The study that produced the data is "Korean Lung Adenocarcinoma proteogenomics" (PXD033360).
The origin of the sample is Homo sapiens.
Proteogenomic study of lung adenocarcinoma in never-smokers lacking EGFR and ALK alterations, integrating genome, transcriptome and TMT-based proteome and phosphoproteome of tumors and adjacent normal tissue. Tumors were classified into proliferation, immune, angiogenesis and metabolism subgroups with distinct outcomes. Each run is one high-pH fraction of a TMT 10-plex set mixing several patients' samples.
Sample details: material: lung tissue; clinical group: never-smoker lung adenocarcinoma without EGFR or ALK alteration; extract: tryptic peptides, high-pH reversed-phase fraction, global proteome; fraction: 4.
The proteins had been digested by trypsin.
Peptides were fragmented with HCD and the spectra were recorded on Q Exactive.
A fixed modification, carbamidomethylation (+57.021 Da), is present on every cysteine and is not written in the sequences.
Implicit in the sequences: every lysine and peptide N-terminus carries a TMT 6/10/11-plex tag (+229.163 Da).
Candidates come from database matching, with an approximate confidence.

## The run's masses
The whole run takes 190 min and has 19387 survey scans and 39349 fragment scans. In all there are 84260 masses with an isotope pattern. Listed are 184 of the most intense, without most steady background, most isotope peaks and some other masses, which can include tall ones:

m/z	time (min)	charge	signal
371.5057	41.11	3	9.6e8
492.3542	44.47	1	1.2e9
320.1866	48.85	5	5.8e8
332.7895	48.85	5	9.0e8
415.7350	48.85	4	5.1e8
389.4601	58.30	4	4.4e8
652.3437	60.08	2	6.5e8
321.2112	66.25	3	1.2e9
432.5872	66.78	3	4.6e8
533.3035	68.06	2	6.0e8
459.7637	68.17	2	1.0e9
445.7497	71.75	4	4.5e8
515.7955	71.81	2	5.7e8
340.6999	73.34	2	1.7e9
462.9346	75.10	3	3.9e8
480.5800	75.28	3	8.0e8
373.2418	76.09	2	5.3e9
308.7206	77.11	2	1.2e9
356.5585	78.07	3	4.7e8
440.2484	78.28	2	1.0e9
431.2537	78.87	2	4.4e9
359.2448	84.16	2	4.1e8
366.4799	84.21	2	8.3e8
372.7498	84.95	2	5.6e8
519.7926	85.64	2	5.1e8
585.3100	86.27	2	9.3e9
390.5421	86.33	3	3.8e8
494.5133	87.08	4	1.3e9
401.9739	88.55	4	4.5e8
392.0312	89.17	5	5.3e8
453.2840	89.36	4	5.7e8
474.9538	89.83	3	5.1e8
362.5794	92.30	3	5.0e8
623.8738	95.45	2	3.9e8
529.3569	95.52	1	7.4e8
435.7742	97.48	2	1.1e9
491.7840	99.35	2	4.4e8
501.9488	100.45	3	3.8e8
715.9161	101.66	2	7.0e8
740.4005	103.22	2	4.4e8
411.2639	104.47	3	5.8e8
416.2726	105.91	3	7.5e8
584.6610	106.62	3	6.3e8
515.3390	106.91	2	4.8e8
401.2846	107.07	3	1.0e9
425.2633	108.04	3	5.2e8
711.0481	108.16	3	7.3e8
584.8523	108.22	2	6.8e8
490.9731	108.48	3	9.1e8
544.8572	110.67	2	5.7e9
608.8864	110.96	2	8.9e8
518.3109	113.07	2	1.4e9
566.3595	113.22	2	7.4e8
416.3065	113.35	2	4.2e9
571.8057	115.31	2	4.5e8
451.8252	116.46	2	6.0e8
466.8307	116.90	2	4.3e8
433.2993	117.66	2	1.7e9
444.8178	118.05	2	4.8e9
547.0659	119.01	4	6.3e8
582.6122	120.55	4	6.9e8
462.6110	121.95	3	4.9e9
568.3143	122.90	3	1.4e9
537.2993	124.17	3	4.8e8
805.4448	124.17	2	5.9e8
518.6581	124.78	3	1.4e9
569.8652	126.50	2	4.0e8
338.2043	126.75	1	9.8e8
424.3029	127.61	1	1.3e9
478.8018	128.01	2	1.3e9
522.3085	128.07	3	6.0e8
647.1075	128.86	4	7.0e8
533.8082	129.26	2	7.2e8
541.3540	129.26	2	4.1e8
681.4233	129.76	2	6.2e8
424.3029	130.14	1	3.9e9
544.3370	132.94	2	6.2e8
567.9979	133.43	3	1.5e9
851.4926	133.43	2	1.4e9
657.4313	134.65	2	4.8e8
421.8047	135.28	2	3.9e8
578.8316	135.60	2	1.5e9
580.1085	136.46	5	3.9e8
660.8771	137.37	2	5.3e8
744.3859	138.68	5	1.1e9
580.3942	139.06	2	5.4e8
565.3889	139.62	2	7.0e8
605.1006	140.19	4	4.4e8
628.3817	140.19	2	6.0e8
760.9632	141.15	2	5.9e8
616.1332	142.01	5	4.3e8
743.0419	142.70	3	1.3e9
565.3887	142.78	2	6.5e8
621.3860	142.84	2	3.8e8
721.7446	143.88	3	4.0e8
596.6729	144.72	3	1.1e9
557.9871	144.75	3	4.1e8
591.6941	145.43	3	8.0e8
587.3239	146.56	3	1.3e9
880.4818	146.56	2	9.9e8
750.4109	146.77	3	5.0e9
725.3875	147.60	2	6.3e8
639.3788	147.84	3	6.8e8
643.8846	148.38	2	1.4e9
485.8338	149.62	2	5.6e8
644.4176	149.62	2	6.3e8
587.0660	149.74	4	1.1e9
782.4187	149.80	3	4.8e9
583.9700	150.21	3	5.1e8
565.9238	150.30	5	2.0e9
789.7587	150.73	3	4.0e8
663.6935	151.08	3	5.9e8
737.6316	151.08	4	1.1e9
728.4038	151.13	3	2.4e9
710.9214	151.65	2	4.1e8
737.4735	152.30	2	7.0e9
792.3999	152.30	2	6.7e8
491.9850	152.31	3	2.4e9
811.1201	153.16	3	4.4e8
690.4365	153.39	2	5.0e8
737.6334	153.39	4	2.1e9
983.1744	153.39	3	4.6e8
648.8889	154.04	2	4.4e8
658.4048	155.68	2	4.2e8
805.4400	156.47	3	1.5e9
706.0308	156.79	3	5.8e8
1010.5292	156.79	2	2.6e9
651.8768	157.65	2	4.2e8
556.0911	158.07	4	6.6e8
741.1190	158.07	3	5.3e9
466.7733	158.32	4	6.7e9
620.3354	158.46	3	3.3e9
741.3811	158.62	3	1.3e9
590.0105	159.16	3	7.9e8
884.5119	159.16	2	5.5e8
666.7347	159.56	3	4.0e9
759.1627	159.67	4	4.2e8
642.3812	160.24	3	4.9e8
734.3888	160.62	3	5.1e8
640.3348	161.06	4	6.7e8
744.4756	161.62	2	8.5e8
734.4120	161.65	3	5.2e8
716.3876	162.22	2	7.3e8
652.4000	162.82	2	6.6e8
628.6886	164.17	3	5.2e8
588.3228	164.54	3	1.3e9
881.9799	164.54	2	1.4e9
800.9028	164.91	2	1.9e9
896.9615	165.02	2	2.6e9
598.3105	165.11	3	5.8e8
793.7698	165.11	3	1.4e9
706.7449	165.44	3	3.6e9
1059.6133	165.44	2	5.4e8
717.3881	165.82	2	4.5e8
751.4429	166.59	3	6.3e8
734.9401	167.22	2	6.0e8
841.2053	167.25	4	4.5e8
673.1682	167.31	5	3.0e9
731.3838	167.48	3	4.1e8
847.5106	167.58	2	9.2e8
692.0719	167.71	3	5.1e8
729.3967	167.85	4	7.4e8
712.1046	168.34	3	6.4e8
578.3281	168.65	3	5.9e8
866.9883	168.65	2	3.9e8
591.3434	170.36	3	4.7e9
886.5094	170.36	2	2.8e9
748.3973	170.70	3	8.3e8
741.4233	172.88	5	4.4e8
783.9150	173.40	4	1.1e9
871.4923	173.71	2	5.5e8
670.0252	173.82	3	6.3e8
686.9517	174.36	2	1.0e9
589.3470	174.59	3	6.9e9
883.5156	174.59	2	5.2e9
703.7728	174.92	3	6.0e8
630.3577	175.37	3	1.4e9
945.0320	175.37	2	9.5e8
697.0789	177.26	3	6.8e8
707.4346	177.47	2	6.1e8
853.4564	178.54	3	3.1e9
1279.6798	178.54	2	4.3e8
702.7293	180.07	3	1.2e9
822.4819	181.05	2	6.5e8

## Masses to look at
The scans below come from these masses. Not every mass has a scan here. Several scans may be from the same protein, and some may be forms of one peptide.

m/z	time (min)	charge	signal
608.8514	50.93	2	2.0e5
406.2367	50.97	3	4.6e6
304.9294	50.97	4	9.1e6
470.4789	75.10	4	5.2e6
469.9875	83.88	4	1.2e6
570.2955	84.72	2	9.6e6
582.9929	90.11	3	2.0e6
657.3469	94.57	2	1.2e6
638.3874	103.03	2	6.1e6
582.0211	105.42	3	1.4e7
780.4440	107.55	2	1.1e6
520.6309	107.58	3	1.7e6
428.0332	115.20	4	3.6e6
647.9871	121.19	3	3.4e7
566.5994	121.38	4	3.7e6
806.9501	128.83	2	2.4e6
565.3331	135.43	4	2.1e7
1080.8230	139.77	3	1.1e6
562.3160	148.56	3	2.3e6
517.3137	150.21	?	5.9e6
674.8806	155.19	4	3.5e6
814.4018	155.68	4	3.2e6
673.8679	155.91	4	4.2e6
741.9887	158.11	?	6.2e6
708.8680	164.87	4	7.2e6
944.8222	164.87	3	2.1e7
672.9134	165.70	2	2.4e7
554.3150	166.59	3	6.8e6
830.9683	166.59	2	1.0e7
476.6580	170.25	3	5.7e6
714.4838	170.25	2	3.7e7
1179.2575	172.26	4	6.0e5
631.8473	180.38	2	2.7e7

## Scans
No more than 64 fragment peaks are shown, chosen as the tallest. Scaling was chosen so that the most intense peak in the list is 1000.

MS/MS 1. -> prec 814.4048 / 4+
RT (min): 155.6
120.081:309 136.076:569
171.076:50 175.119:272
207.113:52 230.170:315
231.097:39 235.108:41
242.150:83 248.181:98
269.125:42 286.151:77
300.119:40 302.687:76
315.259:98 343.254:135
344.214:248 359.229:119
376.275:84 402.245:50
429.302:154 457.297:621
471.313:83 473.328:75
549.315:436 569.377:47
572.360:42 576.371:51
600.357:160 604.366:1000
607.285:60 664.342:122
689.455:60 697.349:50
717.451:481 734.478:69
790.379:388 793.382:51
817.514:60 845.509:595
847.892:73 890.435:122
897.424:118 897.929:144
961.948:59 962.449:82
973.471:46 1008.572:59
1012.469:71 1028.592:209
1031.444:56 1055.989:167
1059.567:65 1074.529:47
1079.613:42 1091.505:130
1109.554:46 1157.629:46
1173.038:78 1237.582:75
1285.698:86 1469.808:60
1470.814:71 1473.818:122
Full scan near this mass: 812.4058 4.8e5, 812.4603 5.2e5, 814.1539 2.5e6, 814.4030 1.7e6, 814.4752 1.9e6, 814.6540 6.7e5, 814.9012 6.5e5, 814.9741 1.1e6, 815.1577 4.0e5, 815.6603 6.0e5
What each peak is: {"175.12": "y1", "402.25": "y3", "549.32": "y4", "664.34": "y5", "793.38": "y6", "890.44": "y7", "344.21": "b1", "457.30": "b2", "604.37": "b3", "717.45": "b4", "845.51": "b5", "1008.57": "b6", "1079.61": "b7", "286.15": "y2-NH3", "973.47": "y8-H2O", "1074.53": "y9-CH4SO", "1237.58": "y10-CH4SO", "429.30": "a2", "576.37": "a3", "689.46": "a4", "817.51": "a5", "207.11": "int YA-CO", "231.10": "int TE", "235.11": "int YA", "242.15": "int LQ", "120.08": "immonium F", "136.08": "immonium Y", "230.17": "cleaved tag"}
Interpretation: NIFLQYASTEVDGERYM(ox)TPEDFVQR as its M+1 isotope (strong)

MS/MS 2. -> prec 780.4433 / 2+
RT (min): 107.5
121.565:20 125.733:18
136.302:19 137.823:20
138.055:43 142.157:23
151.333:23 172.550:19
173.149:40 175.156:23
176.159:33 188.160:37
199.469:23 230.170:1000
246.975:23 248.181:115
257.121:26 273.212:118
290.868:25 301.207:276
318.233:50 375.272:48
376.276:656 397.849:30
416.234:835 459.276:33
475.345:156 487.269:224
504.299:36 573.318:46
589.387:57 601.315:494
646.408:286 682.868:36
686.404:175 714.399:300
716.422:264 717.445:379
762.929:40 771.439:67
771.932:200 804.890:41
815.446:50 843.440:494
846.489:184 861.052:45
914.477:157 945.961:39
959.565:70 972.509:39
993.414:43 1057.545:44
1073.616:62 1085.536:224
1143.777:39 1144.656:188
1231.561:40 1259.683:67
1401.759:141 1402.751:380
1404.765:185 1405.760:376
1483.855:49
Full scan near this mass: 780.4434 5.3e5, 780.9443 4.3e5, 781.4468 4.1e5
What each peak is: {"376.28": "y1", "475.35": "y2", "589.39": "y3", "646.41": "y4", "717.45": "y5", "846.49": "y6", "959.57": "y7", "1073.62": "y8", "1144.66": "y9", "1259.68": "y10", "301.21": "b1", "416.23": "b2", "487.27": "b3", "601.32": "b4", "714.40": "b5", "843.44": "b6", "914.48": "b7", "1085.54": "b9", "273.21": "a1", "459.28": "a3", "573.32": "a4", "686.40": "a5", "815.45": "a6", "1057.55": "a9", "771.44": "p-H2O(2+)", "771.93": "p-NH3(2+)", "230.17": "cleaved tag"}
Interpretation: ADANLEAGNVK (very strong)

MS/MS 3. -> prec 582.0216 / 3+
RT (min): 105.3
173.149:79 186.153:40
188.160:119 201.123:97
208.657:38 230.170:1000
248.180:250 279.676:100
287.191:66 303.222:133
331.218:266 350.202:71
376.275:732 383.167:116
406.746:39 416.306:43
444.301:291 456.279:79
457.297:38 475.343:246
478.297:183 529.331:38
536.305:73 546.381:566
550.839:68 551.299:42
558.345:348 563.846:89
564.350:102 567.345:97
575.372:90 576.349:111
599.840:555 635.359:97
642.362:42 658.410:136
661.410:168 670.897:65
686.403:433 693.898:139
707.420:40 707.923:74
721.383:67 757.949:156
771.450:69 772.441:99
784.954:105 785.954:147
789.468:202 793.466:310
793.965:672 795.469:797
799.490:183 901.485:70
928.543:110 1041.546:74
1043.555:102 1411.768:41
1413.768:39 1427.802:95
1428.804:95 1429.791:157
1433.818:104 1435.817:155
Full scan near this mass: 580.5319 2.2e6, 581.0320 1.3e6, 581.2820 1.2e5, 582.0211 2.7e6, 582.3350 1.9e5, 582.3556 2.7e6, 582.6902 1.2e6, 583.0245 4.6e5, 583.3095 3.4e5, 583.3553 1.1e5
What each peak is: {"376.28": "y1", "475.34": "y2", "546.38": "y3", "661.41": "y4", "789.47": "y5", "707.42": "y10(2+)", "331.22": "b1", "444.30": "b2", "558.35": "b3", "686.40": "b4", "799.49": "b5", "478.30": "b6(2+)", "599.84": "b8(2+)", "635.36": "b9(2+)", "771.45": "y5-H2O", "772.44": "y5-NH3", "928.54": "y6-NH3", "642.36": "y9-NH3(2+)", "303.22": "a1", "416.31": "a2", "658.41": "a4", "576.35": "p-NH3(3+)", "230.17": "cleaved tag"}
Interpretation: TINQIRQDAVK (very strong)

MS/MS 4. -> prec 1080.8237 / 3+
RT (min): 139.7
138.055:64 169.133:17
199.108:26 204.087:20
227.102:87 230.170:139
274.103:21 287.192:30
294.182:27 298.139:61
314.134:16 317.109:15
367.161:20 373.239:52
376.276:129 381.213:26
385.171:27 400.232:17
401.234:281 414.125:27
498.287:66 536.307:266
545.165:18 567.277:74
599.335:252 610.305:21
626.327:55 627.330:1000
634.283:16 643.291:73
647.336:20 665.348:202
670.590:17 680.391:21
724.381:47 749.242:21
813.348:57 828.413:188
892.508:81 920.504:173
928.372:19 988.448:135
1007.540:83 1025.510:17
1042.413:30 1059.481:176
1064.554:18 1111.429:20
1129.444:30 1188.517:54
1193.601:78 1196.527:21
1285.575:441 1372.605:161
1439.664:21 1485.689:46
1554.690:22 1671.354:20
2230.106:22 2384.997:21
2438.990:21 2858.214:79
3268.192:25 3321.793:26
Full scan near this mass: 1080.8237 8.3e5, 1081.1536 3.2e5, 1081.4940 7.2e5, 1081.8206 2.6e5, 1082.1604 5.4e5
What each peak is: {"376.28": "y1", "536.31": "y2", "665.35": "y3", "828.41": "y4", "988.45": "y5", "1059.48": "y6", "1188.52": "y7", "1285.58": "y8", "643.29": "y8(2+)", "1372.61": "y9", "1485.69": "y10", "287.19": "b1", "401.23": "b2", "498.29": "b3", "627.33": "b4", "724.38": "b5", "920.50": "b7", "1007.54": "b8", "1064.55": "b9", "1193.60": "b10", "1439.66": "b12", "1554.69": "b13", "647.34": "y3-H2O", "634.28": "y8-H2O(2+)", "610.31": "b4-NH3", "373.24": "a2", "599.34": "a4", "892.51": "a7", "199.11": "int PE-CO", "227.10": "int PE", "274.10": "int SGE", "294.18": "int PPV", "298.14": "int PEA", "314.13": "int SPE", "317.11": "int DNS", "381.21": "int PPVS", "385.17": "int SPEA", "567.28": "int PPVSGE", "230.17": "cleaved tag"}
Interpretation: GNPEPPVSGEMDDNSLSPEACYECK (very strong)

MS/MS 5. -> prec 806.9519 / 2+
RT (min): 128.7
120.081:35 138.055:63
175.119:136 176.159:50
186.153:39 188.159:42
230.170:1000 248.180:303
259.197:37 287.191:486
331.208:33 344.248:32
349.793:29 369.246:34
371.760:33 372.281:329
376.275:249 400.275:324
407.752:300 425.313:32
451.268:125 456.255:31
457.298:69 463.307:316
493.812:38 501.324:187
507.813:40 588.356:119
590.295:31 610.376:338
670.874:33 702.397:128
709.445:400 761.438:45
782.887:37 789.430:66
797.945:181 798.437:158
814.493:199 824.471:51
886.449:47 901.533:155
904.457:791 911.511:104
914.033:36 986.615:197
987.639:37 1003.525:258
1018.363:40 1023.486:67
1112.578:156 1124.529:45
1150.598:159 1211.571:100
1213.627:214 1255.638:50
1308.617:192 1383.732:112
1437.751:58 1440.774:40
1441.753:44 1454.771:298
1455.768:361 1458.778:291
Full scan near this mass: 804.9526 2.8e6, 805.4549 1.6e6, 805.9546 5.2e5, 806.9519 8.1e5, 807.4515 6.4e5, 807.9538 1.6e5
What each peak is: {"376.28": "y1", "463.31": "y2", "610.38": "y3", "709.45": "y4", "824.47": "y5", "911.51": "y6", "456.26": "y6(2+)", "1112.58": "y8", "1213.63": "y9", "287.19": "b1", "400.28": "b2", "501.32": "b3", "588.36": "b4", "702.40": "b5", "789.43": "b6", "904.46": "b7", "1003.53": "b8", "1150.60": "b9", "886.45": "b7-H2O", "259.20": "a1", "372.28": "a2", "761.44": "a6", "797.95": "p-H2O(2+)", "798.44": "p-NH3(2+)", "120.08": "immonium F", "230.17": "cleaved tag"}
Interpretation: GITSNSDVFSK (very strong)

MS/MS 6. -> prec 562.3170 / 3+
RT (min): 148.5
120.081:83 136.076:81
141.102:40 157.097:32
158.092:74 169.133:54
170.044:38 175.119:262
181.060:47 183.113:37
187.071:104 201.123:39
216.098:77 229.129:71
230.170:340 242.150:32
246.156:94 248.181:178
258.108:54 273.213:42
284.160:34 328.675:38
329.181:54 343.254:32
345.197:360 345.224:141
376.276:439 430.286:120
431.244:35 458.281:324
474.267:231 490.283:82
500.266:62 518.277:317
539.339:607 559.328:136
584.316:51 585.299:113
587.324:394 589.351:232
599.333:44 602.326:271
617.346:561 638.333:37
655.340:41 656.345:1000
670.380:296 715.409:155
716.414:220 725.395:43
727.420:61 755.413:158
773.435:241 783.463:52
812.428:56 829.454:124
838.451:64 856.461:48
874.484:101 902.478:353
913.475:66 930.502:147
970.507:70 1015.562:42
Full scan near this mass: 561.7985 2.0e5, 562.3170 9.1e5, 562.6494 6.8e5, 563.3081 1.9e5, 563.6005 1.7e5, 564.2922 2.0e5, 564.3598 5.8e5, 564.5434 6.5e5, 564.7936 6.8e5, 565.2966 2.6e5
What each peak is: {"376.28": "y1", "539.34": "y2", "670.38": "y3", "783.46": "y4", "431.24": "b3", "518.28": "b4", "617.35": "b5", "716.41": "b6", "773.44": "b7", "902.48": "b8", "1015.56": "b9", "500.27": "b4-H2O", "599.33": "b5-H2O", "490.28": "a4", "589.35": "a5", "874.48": "a8", "136.08": "immonium Y", "230.17": "cleaved tag"}
Interpretation: GSGSVVGELMYK (very strong)

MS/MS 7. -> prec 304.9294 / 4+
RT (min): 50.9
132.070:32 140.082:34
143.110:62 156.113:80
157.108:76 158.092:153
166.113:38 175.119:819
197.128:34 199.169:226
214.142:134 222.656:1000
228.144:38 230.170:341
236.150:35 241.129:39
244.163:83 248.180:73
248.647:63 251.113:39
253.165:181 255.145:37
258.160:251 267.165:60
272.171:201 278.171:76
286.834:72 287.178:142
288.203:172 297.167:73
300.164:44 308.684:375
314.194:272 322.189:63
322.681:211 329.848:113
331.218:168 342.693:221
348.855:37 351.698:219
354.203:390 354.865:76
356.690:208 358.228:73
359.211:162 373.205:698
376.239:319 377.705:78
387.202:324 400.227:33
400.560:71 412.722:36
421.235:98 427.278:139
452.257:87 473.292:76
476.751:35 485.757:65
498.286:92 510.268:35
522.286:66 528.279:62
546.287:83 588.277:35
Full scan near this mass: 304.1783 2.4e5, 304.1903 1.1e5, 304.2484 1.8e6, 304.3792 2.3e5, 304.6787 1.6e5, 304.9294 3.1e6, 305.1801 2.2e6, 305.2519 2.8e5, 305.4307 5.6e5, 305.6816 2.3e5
What each peak is: {"175.12": "y1", "331.22": "y2", "166.11": "y2(2+)", "222.66": "y3(2+)", "287.18": "y4(2+)", "351.70": "y5(2+)", "286.83": "y6(3+)", "359.21": "b1", "258.16": "b2(2+)", "322.68": "b3(2+)", "387.20": "b4(2+)", "157.11": "y1-H2O", "158.09": "y1-NH3", "314.19": "y2-NH3", "427.28": "y3-NH3", "214.14": "y3-NH3(2+)", "278.17": "y4-H2O(2+)", "342.69": "y5-H2O(2+)", "421.24": "y6-NH3(2+)", "498.29": "b2-NH3", "528.28": "int REEL", "230.17": "cleaved tag"}
Interpretation: EREELRR (strong); EREERLR (very weak)
Different peptides fit this precursor.

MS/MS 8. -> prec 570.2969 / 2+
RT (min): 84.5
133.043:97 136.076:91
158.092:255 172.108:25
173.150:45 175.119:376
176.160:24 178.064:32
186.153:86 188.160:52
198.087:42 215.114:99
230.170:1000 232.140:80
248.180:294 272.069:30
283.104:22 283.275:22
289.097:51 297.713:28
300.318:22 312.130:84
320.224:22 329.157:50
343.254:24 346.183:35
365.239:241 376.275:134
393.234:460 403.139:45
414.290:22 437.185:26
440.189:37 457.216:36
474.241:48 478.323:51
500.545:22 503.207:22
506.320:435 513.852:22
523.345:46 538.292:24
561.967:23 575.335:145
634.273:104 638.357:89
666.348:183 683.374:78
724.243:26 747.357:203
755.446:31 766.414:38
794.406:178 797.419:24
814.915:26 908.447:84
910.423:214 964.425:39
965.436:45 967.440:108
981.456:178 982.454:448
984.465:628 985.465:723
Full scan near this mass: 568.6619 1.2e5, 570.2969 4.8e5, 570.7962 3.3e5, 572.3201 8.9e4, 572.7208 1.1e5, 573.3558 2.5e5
What each peak is: {"175.12": "y1", "232.14": "y2", "346.18": "y3", "474.24": "y4", "634.27": "y5", "747.36": "y6", "393.23": "b1", "506.32": "b2", "666.35": "b3", "794.41": "b4", "908.45": "b5", "158.09": "y1-NH3", "215.11": "y2-NH3", "329.16": "y3-NH3", "457.22": "y4-NH3", "365.24": "a1", "478.32": "a2", "638.36": "a3", "766.41": "a4", "403.14": "int CQN", "133.04": "immonium C(cam)", "136.08": "immonium Y", "230.17": "cleaved tag"}
Interpretation: YLCQNGR (very strong)

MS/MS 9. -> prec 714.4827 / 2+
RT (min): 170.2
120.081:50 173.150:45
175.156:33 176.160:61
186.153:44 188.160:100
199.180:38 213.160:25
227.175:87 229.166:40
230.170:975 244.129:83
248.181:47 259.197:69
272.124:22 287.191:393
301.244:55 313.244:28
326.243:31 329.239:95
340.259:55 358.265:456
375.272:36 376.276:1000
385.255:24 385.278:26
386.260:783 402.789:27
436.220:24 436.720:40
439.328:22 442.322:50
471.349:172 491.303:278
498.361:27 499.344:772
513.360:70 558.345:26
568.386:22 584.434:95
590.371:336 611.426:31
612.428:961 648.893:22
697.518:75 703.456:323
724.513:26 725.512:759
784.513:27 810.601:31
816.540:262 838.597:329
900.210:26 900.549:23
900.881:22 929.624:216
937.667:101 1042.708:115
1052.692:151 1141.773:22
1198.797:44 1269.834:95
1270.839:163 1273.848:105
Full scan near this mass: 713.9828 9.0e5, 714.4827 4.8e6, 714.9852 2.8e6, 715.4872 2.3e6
What each peak is: {"376.28": "y1", "491.30": "y2", "590.37": "y3", "703.46": "y4", "816.54": "y5", "929.62": "y6", "1042.71": "y7", "1141.77": "y8", "287.19": "b1", "386.26": "b2", "499.34": "b3", "612.43": "b4", "725.51": "b5", "838.60": "b6", "937.67": "b7", "1052.69": "b8", "259.20": "a1", "358.27": "a2", "471.35": "a3", "584.43": "a4", "697.52": "a5", "810.60": "a6", "199.18": "int IL-CO", "213.16": "int VI", "227.18": "int IL", "326.24": "int VIL", "340.26": "int ILL", "439.33": "int VILL", "230.17": "cleaved tag"}
Interpretation: GVILLIVDK (very strong)

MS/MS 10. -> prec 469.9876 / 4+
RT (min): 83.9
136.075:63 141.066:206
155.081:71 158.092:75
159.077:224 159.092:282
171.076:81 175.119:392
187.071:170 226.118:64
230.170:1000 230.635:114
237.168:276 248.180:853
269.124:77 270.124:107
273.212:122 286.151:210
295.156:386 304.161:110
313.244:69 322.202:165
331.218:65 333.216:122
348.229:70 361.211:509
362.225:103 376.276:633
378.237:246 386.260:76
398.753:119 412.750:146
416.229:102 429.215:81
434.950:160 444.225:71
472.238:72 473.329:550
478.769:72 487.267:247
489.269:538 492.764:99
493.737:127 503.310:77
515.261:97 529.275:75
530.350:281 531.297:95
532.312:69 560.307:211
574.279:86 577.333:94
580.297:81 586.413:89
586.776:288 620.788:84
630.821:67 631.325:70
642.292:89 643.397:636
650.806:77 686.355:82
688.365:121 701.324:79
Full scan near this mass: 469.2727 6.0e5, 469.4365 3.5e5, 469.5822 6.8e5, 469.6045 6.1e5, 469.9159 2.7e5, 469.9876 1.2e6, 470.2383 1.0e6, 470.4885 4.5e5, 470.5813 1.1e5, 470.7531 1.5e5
What each peak is: {"175.12": "y1", "304.16": "y2", "230.64": "y3(2+)", "295.16": "y4(2+)", "361.21": "b1", "489.27": "b2", "560.31": "b3", "688.37": "b4", "580.30": "b7(2+)", "158.09": "y1-NH3", "286.15": "y2-H2O", "701.32": "y5-NH3", "429.22": "y6-NH3(2+)", "493.74": "y7-NH3(2+)", "586.78": "y8-NH3(2+)", "650.81": "y9-NH3(2+)", "472.24": "b2-NH3", "333.22": "a1", "532.31": "a3", "159.09": "immonium W", "230.17": "cleaved tag"}
Interpretation: MQAQWEREERER (very strong)

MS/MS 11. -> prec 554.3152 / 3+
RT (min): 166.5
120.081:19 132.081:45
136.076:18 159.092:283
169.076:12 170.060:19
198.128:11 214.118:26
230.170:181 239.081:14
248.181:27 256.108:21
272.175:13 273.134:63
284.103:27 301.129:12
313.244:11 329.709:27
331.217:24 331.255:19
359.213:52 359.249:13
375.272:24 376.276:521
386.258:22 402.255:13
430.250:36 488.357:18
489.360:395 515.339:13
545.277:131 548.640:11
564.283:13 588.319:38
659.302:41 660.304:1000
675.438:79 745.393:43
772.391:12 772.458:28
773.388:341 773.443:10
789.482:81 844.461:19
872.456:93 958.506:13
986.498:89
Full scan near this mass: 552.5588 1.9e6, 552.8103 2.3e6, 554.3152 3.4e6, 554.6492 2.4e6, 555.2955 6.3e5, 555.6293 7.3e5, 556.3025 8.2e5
What each peak is: {"376.28": "y1", "489.36": "y2", "675.44": "y3", "789.48": "y4", "359.21": "b1", "430.25": "b2", "545.28": "b3", "660.30": "b4", "773.39": "b5", "872.46": "b6", "986.50": "b7", "359.25": "y1-NH3", "329.71": "y3-NH3(2+)", "772.46": "y4-NH3", "331.22": "a1", "402.26": "a2", "745.39": "a5", "844.46": "a6", "958.51": "a7", "548.64": "p-NH3(3+)", "214.12": "int VN", "273.13": "int NW-CO", "301.13": "int NW", "159.09": "immonium W", "230.17": "cleaved tag"}
Interpretation: EADDIVNWLK (very strong)

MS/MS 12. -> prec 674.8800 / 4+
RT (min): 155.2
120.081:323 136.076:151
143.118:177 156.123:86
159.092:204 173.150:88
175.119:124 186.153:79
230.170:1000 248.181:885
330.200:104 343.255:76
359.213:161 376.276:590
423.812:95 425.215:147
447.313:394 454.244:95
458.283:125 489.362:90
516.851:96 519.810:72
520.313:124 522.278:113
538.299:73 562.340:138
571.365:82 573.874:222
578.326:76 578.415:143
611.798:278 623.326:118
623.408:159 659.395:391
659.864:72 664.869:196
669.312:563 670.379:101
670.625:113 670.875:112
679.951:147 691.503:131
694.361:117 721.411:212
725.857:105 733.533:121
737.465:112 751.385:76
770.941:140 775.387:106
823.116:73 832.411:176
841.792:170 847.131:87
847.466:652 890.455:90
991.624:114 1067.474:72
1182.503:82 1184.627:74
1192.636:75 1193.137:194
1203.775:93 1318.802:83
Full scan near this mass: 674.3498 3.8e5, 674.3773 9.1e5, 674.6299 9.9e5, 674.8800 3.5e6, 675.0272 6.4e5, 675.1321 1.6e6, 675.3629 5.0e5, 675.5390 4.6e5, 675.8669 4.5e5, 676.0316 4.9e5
What each peak is: {"376.28": "y1", "733.53": "y2", "423.81": "y3(2+)", "516.85": "y4(2+)", "573.87": "y5(2+)", "623.41": "y6(2+)", "679.95": "y7(2+)", "737.47": "y8(2+)", "359.21": "b1", "522.28": "b2", "623.33": "b3", "694.36": "b4", "751.39": "b5", "454.24": "b6(2+)", "611.80": "b9(2+)", "669.31": "b10(2+)", "725.86": "b11(2+)", "775.39": "b12(2+)", "832.41": "b13(2+)", "890.46": "b6-NH3", "670.38": "p-NH3(4+)", "136.08": "immonium Y", "159.09": "immonium W", "230.17": "cleaved tag", "670.63": "p-NH3(4+) M+1", "670.88": "p-NH3(4+) M+2"}
Interpretation: EYTAGREADDIVNWLKK as its M+1 isotope (very strong)

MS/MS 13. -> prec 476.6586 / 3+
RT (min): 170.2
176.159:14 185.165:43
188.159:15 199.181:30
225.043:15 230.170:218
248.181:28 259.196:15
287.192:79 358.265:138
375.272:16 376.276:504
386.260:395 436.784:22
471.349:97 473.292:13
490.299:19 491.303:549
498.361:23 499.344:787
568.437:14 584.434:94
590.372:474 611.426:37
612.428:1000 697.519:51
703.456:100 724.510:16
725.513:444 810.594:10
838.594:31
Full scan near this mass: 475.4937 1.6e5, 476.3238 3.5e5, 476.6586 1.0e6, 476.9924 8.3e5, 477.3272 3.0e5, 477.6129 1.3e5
Same neutral mass as scan 9, at another charge and at about the same time. Recurring here: scan 9's b3, b4, b5, b6, y1, y2, y3 and y4.
What each peak is: {"376.28": "y1", "491.30": "y2", "590.37": "y3", "703.46": "y4", "287.19": "b1", "386.26": "b2", "499.34": "b3", "612.43": "b4", "725.51": "b5", "838.59": "b6", "473.29": "y2-H2O", "259.20": "a1", "358.27": "a2", "471.35": "a3", "584.43": "a4", "697.52": "a5", "230.17": "cleaved tag"}
Interpretation: GVILLIVDK (very strong)

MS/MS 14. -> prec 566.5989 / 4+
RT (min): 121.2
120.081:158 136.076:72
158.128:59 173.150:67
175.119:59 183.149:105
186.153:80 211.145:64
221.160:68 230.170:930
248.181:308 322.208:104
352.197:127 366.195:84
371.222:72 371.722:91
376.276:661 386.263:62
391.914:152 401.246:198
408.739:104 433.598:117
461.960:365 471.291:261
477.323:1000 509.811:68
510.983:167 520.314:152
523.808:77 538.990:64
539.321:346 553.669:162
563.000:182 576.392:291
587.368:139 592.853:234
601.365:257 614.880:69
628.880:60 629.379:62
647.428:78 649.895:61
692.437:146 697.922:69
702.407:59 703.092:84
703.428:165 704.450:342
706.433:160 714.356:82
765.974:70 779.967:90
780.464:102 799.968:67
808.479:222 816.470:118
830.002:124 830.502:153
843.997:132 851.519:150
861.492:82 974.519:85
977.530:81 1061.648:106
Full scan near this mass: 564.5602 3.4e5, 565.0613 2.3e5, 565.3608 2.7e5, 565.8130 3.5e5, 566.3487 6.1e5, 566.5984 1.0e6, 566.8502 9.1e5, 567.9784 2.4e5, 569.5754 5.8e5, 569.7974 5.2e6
What each peak is: {"376.28": "y1", "477.32": "y2", "576.39": "y3", "647.43": "y4", "704.45": "y5", "851.52": "y6", "1061.65": "y8", "366.20": "b4(2+)", "601.37": "b6(2+)", "401.25": "b6(3+)", "649.90": "b7(2+)", "433.60": "b7(3+)", "706.43": "b8(2+)", "471.29": "b8(3+)", "779.97": "b9(2+)", "520.31": "b9(3+)", "808.48": "b10(2+)", "539.32": "b10(3+)", "844.00": "b11(2+)", "563.00": "b11(3+)", "714.36": "b4-NH3", "592.85": "b6-NH3(2+)", "697.92": "b8-NH3(2+)", "799.97": "b10-NH3(2+)", "183.15": "int PL-CO", "211.15": "int PL", "120.08": "immonium F", "230.17": "cleaved tag", "780.46": "b9(2+) M+1"}
Interpretation: RGQCIKPLFGAVTK as its M+1 isotope (very strong)

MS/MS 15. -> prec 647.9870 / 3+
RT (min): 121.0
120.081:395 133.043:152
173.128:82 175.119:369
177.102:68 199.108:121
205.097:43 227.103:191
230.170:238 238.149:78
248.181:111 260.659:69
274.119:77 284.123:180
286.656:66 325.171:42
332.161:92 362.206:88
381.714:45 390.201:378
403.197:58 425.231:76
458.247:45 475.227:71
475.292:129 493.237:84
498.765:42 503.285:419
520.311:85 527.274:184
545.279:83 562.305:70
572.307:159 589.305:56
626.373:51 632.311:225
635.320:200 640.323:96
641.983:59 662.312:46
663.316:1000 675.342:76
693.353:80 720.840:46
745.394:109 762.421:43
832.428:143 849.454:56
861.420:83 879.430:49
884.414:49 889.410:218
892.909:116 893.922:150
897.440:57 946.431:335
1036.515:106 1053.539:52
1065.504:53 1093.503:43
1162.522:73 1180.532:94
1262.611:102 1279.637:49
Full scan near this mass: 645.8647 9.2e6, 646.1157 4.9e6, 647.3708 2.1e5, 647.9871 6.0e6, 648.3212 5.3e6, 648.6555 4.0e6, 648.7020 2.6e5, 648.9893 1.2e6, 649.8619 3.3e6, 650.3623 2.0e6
What each peak is: {"175.12": "y1", "562.31": "y5", "325.17": "y6(2+)", "762.42": "y7", "381.71": "y7(2+)", "849.45": "y8", "425.23": "y8(2+)", "498.77": "y9(2+)", "1053.54": "y10", "527.27": "y10(2+)", "1279.64": "y12", "640.32": "y12(2+)", "390.20": "b1", "503.29": "b2", "663.32": "b3", "889.41": "b5", "946.43": "b6", "1093.50": "b7", "1180.53": "b8", "884.41": "b14(2+)", "458.25": "y4-NH3", "545.28": "y5-NH3", "632.31": "y6-NH3", "745.39": "y7-NH3", "832.43": "y8-NH3", "1036.52": "y10-NH3", "1262.61": "y12-NH3", "1162.52": "b8-H2O", "362.21": "a1", "475.29": "a2", "635.32": "a3", "861.42": "a5", "1065.50": "a7", "641.98": "p-H2O(3+)", "177.10": "int GF-CO", "199.11": "int PE-CO", "205.10": "int GF", "227.10": "int PE", "274.12": "int LC", "284.12": "int PEG", "120.08": "immonium F", "133.04": "immonium C(cam)", "230.17": "cleaved tag"}
Interpretation: CLCPEGFSLSSSGRR (very strong)

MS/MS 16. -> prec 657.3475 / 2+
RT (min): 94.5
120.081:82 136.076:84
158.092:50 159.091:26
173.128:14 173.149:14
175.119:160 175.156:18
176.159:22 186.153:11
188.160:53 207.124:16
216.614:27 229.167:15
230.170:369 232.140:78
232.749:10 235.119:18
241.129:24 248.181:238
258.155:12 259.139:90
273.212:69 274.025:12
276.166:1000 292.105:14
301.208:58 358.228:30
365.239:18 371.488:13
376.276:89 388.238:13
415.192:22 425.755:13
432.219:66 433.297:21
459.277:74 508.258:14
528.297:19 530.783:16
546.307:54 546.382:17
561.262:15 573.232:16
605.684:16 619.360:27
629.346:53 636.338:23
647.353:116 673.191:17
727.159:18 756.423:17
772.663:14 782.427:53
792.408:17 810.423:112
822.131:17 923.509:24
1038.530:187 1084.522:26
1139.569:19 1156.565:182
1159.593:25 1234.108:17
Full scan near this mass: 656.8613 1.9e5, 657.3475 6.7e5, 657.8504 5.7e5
What each peak is: {"175.12": "y1", "276.17": "y2", "301.21": "b1", "358.23": "b2", "459.28": "b3", "546.31": "b4", "647.35": "b5", "810.42": "b6", "923.51": "b7", "1038.53": "b8", "1139.57": "b9", "158.09": "y1-NH3", "258.16": "y2-H2O", "259.14": "y2-NH3", "528.30": "b4-H2O", "629.35": "b5-H2O", "792.41": "b6-H2O", "273.21": "a1", "619.36": "a5", "782.43": "a6", "136.08": "immonium Y", "230.17": "cleaved tag"}
Interpretation: AGTSTYIDTR (very strong)

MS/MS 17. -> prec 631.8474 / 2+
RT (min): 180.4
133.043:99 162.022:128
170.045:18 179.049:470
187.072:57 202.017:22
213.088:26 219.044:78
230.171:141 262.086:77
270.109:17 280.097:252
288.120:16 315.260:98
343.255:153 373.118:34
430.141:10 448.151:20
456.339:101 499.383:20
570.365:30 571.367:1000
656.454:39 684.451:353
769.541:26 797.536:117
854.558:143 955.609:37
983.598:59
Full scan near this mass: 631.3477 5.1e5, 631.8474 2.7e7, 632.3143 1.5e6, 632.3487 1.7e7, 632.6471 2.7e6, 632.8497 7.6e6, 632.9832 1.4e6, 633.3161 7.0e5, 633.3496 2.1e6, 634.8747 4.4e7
What each peak is: {"179.05": "y1", "280.10": "y2", "343.26": "b1", "456.34": "b2", "571.37": "b3", "684.45": "b4", "797.54": "b5", "854.56": "b6", "983.60": "b7", "262.09": "y2-H2O", "448.15": "y4-H2O", "315.26": "a1", "656.45": "a4", "769.54": "a5", "955.61": "a7", "187.07": "int GE", "270.11": "int GET-H2O", "288.12": "int GET", "133.04": "immonium C(cam)", "230.17": "cleaved tag"}
Interpretation: ILDILGETC (very strong)

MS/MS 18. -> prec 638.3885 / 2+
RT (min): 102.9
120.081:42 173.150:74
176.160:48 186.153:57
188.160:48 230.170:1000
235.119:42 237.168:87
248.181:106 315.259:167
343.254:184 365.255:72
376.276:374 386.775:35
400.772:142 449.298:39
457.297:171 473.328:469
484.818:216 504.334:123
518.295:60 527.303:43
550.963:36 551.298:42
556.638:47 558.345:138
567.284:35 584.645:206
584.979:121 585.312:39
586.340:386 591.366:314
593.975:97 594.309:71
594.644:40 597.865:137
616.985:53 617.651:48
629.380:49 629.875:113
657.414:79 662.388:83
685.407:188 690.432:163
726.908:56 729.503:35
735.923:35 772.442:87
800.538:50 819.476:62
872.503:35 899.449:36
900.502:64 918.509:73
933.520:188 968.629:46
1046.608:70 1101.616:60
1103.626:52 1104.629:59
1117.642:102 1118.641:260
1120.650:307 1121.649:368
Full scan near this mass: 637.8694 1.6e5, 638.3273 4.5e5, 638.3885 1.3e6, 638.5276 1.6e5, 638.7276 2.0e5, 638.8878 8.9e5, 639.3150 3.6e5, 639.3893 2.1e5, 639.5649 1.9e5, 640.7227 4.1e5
What each peak is: {"376.28": "y1", "504.33": "y2", "591.37": "y3", "690.43": "y4", "819.48": "y5", "933.52": "y6", "343.25": "b1", "457.30": "b2", "586.34": "b3", "685.41": "b4", "772.44": "b5", "900.50": "b6", "315.26": "a1", "558.35": "a3", "657.41": "a4", "872.50": "a6", "629.38": "p-H2O(2+)", "629.88": "p-NH3(2+)", "230.17": "cleaved tag"}
Interpretation: LNEVSQK (very strong)

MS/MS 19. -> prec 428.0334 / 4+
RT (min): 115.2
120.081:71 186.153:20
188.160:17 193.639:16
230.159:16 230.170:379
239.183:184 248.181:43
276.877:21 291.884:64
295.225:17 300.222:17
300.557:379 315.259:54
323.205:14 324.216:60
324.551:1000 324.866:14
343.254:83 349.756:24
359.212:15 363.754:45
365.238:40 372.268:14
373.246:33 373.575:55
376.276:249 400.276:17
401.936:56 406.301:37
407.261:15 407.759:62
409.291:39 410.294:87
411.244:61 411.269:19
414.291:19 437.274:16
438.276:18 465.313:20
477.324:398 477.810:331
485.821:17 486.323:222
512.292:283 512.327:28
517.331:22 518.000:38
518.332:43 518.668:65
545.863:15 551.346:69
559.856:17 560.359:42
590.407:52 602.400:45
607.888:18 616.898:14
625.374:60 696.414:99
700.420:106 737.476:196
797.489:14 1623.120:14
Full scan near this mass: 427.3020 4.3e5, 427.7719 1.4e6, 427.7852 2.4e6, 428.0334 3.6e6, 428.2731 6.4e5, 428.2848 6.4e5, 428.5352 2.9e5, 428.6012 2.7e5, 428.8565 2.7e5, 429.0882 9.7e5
What each peak is: {"376.28": "y1", "477.32": "y2", "590.41": "y3", "737.48": "y4", "193.64": "b1(2+)", "372.27": "b2(2+)", "486.32": "b4(2+)", "324.55": "b4(3+)", "559.86": "b5(2+)", "373.58": "b5(3+)", "411.27": "b6(3+)", "230.16": "y2-H2O(2+)", "363.75": "b2-NH3(2+)", "477.81": "b4-NH3(2+)", "551.35": "b5-NH3(2+)", "607.89": "b6-NH3(2+)", "120.08": "immonium F", "230.17": "cleaved tag", "560.36": "b5(2+) M+1"}
Interpretation: RKIDFLTK as its M+1 isotope (very strong)

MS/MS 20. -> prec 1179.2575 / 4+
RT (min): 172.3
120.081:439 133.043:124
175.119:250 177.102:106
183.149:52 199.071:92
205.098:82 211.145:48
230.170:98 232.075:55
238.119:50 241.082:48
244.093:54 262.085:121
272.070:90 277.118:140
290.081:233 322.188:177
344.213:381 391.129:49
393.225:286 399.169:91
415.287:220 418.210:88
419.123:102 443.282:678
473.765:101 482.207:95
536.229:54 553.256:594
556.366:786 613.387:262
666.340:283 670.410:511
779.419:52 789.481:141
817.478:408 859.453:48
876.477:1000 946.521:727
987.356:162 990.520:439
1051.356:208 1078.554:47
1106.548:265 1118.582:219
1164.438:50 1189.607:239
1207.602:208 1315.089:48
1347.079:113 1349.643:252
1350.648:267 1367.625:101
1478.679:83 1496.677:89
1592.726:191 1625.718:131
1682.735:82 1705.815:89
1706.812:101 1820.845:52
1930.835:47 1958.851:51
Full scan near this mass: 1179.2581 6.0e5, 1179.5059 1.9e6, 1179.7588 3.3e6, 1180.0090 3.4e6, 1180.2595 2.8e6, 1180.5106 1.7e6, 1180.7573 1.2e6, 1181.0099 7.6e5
What each peak is: {"175.12": "y1", "322.19": "y2", "393.23": "y3", "553.26": "y4", "666.34": "y5", "779.42": "y6", "876.48": "y7", "990.52": "y8", "1118.58": "y9", "1189.61": "y10", "1349.64": "y11", "1478.68": "y12", "1592.73": "y13", "1705.82": "y14", "1820.85": "y15", "344.21": "b1", "443.28": "b2", "556.37": "b3", "613.39": "b4", "670.41": "b5", "817.48": "b6", "946.52": "b7", "1106.55": "b8", "1207.60": "b9", "1367.63": "b10", "1496.68": "b11", "1625.72": "b12", "1682.74": "b13", "1958.85": "b15", "536.23": "y4-NH3", "859.45": "y7-NH3", "415.29": "a2", "789.48": "a6", "1078.55": "a8", "177.10": "int GF-CO", "183.15": "int PL-CO", "205.10": "int GF", "211.15": "int PL", "232.08": "int CA", "244.09": "int NE", "262.09": "int CT", "272.07": "int EC-H2O", "277.12": "int FE", "290.08": "int EC", "391.13": "int ECT", "399.17": "int PGPM(ox)", "419.12": "int CEE", "120.08": "immonium F", "133.04": "immonium C(cam)", "230.17": "cleaved tag", "1350.65": "y11 M+1", "1706.81": "y14 M+1"}
Interpretation: NVIGGFECTCEEGFEPGPM(ox)M(ox)TCEDINECAQNPLLCAFR (very strong)

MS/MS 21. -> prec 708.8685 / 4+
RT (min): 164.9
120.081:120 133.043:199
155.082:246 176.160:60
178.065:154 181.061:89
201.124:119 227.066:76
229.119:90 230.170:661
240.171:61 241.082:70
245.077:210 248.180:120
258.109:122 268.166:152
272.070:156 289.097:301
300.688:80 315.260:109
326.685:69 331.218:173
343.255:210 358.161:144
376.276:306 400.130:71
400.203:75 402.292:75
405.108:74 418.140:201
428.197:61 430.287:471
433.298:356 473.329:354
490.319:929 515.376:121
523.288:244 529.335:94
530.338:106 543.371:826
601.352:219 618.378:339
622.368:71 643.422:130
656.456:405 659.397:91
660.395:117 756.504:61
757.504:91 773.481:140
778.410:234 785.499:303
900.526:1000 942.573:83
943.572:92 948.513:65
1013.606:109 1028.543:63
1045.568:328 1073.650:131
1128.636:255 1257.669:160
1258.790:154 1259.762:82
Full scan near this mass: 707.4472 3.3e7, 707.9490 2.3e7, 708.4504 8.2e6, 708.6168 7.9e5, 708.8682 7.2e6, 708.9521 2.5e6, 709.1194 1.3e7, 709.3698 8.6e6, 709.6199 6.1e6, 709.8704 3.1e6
What each peak is: {"376.28": "y1", "433.30": "y2", "490.32": "y3", "618.38": "y4", "778.41": "y5", "948.51": "y7", "1045.57": "y8", "523.29": "y8(2+)", "331.22": "b1", "430.29": "b2", "543.37": "b3", "656.46": "b4", "785.50": "b5", "900.53": "b6", "1013.61": "b7", "1128.64": "b8", "1257.67": "b9", "601.35": "y4-NH3", "1028.54": "y8-NH3", "402.29": "a2", "515.38": "a3", "757.50": "a5", "155.08": "int PG", "201.12": "int DI-CO", "227.07": "int ED-H2O", "229.12": "int DI", "245.08": "int ED", "258.11": "int QE", "268.17": "int LPG", "289.10": "int CQ", "358.16": "int LED", "400.13": "int ECQ-H2O", "405.11": "int DEC", "418.14": "int ECQ", "428.20": "int PGLC", "133.04": "immonium C(cam)", "230.17": "cleaved tag"}
Interpretation: TVILEDIDECQELPGLCQGGK (very strong)

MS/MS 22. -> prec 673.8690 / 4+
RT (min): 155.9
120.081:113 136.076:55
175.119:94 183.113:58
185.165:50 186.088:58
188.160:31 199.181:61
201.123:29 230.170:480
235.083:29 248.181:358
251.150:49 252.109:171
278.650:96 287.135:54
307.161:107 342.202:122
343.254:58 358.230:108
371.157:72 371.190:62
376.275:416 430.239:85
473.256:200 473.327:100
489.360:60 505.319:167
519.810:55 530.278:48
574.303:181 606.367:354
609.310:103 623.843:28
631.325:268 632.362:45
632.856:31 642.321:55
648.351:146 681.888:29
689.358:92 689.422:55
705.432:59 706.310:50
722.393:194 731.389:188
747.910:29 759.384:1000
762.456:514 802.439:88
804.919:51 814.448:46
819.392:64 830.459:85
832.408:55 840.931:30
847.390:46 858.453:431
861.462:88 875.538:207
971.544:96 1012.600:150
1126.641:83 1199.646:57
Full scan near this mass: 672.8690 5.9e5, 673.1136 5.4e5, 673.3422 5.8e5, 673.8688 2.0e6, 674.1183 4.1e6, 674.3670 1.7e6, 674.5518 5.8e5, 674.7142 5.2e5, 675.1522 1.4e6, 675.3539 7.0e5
What each peak is: {"376.28": "y1", "505.32": "y2", "606.37": "y3", "705.43": "y4", "762.46": "y5", "875.54": "y6", "1012.60": "y7", "1126.64": "y8", "681.89": "y10(2+)", "804.92": "y12(2+)", "861.46": "y13(2+)", "358.23": "b1", "473.26": "b2", "574.30": "b3", "631.33": "b4", "759.38": "b5", "858.45": "b6", "971.54": "b7", "1199.65": "b9", "840.93": "b13(2+)", "623.84": "y9-NH3(2+)", "731.39": "a5", "830.46": "a6", "183.11": "int VT-H2O", "186.09": "int GQ", "201.12": "int VT", "251.15": "int HL", "252.11": "int HN", "287.14": "int TGQ", "342.20": "int LLD", "230.17": "cleaved tag"}
Interpretation: QDTGQVLLDMVHNHLGVTEK (very strong)

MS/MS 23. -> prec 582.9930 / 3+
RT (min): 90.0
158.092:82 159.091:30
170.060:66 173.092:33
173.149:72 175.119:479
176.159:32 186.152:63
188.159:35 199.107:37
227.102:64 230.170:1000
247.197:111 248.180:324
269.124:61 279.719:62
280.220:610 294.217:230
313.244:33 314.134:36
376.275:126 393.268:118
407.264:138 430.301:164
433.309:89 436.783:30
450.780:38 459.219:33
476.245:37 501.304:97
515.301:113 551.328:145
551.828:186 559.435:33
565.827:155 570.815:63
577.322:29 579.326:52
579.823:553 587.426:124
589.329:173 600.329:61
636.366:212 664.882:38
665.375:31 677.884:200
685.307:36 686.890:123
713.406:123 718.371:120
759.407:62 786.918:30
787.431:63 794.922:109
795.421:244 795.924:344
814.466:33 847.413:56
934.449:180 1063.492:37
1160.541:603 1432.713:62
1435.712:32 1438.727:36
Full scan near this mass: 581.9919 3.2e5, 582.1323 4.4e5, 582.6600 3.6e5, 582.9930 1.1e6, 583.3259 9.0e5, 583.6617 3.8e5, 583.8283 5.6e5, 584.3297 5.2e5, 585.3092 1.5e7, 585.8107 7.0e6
What each peak is: {"175.12": "y1", "476.25": "y4", "589.33": "y5", "718.37": "y6", "847.41": "y7", "934.45": "y8", "1063.49": "y9", "1160.54": "y10", "587.43": "b1", "294.22": "b1(2+)", "407.26": "b3(2+)", "450.78": "b4(2+)", "515.30": "b5(2+)", "579.82": "b6(2+)", "636.37": "b7(2+)", "686.89": "b8(2+)", "158.09": "y1-NH3", "459.22": "y4-NH3", "570.82": "b6-H2O(2+)", "677.88": "b8-H2O(2+)", "713.41": "b9-H2O(2+)", "559.44": "a1", "577.32": "p-NH3(3+)", "173.09": "int TA", "199.11": "int PE-CO", "227.10": "int PE", "314.13": "int PES", "685.31": "int PESEEL", "230.17": "cleaved tag"}
Interpretation: KPESEELTAER (very strong)

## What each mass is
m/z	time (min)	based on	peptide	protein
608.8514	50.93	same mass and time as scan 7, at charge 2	EREELRR	SAFB (or a close relative)
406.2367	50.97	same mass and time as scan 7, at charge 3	EREELRR	SAFB (or a close relative)
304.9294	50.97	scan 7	EREELRR	SAFB (or a close relative)
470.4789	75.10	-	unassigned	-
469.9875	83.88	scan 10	MQAQWEREERER	SAFB
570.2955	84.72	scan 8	YLCQNGR	FBN1
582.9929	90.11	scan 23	KPESEELTAER	P4HB
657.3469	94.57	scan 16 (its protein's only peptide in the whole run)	AGTSTYIDTR	CAPN6 (rests on one peptide)
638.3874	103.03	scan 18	LNEVSQK	FBN1
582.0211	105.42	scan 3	TINQIRQDAVK	EIF4G2
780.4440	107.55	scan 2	ADANLEAGNVK	FBN1
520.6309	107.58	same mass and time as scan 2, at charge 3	ADANLEAGNVK	FBN1
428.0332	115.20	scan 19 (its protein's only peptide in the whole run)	RKIDFLTK as its M+1 isotope	PFDN5 (rests on one peptide)
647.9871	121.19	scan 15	CLCPEGFSLSSSGRR	FBN1
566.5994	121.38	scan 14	RGQCIKPLFGAVTK as its M+1 isotope	FBN1
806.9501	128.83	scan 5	GITSNSDVFSK	P4HB
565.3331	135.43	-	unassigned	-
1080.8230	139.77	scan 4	GNPEPPVSGEMDDNSLSPEACYECK	FBN1
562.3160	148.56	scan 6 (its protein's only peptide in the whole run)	GSGSVVGELMYK	SLC25A12 (rests on one peptide)
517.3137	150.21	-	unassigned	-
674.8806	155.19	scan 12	EYTAGREADDIVNWLKK as its M+1 isotope	P4HB
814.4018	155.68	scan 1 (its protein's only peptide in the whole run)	NIFLQYASTEVDGERYM(ox)TPEDFVQR as its M+1 isotope	SLC25A12 (rests on one peptide)
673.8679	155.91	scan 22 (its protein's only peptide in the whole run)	QDTGQVLLDMVHNHLGVTEK	PTPN3 (rests on one peptide)
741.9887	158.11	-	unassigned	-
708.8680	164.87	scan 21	TVILEDIDECQELPGLCQGGK	FBN1
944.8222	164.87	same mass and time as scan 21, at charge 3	TVILEDIDECQELPGLCQGGK	FBN1
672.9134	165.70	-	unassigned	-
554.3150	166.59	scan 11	EADDIVNWLK	P4HB
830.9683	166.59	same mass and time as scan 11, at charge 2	EADDIVNWLK	P4HB
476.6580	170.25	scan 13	GVILLIVDK	EIF4G2
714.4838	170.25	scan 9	GVILLIVDK	EIF4G2
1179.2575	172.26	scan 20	NVIGGFECTCEEGFEPGPM(ox)M(ox)TCEDINECAQNPLLCAFR	FBN1
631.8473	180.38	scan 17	ILDILGETC	SAFB (or a close relative)

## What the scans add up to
- Scans 1 and 6: 2 peptides of Electrogenic aspartate/glutamate antiporter SLC25A12, mitochondrial (SLC25A12, O75746). These scans cover residues 18-42 and 359-370 of its 678 residues.
- Scans 2, 4, 8, 14, 15, 18, 20 and 21: 8 peptides of Fibrillin-1 (FBN1, P35555). These scans cover residues 25-35, 279-285, 458-464, 667-680, 1601-1621, 2038-2052, 2183-2220 and 2695-2719 of its 2871 residues.
- Scans 3, 9 and 13: 2 peptides of Eukaryotic translation initiation factor 4 gamma 2 (EIF4G2, P78344). These scans cover residues 113-121 and 322-332 of its 907 residues.
- Scans 5, 11, 12 and 23: 4 peptides of Protein disulfide-isomerase (P4HB, P07237). These scans cover residues 115-131, 185-195 and 328-338 of its 508 residues.
- Scans 7, 10 and 17: 3 peptides of Scaffold attachment factor B1 (SAFB, Q15424). These scans cover residues 217-225, 633-644 and 690-696 of its 915 residues. 2 of the peptides could also come from a close relative.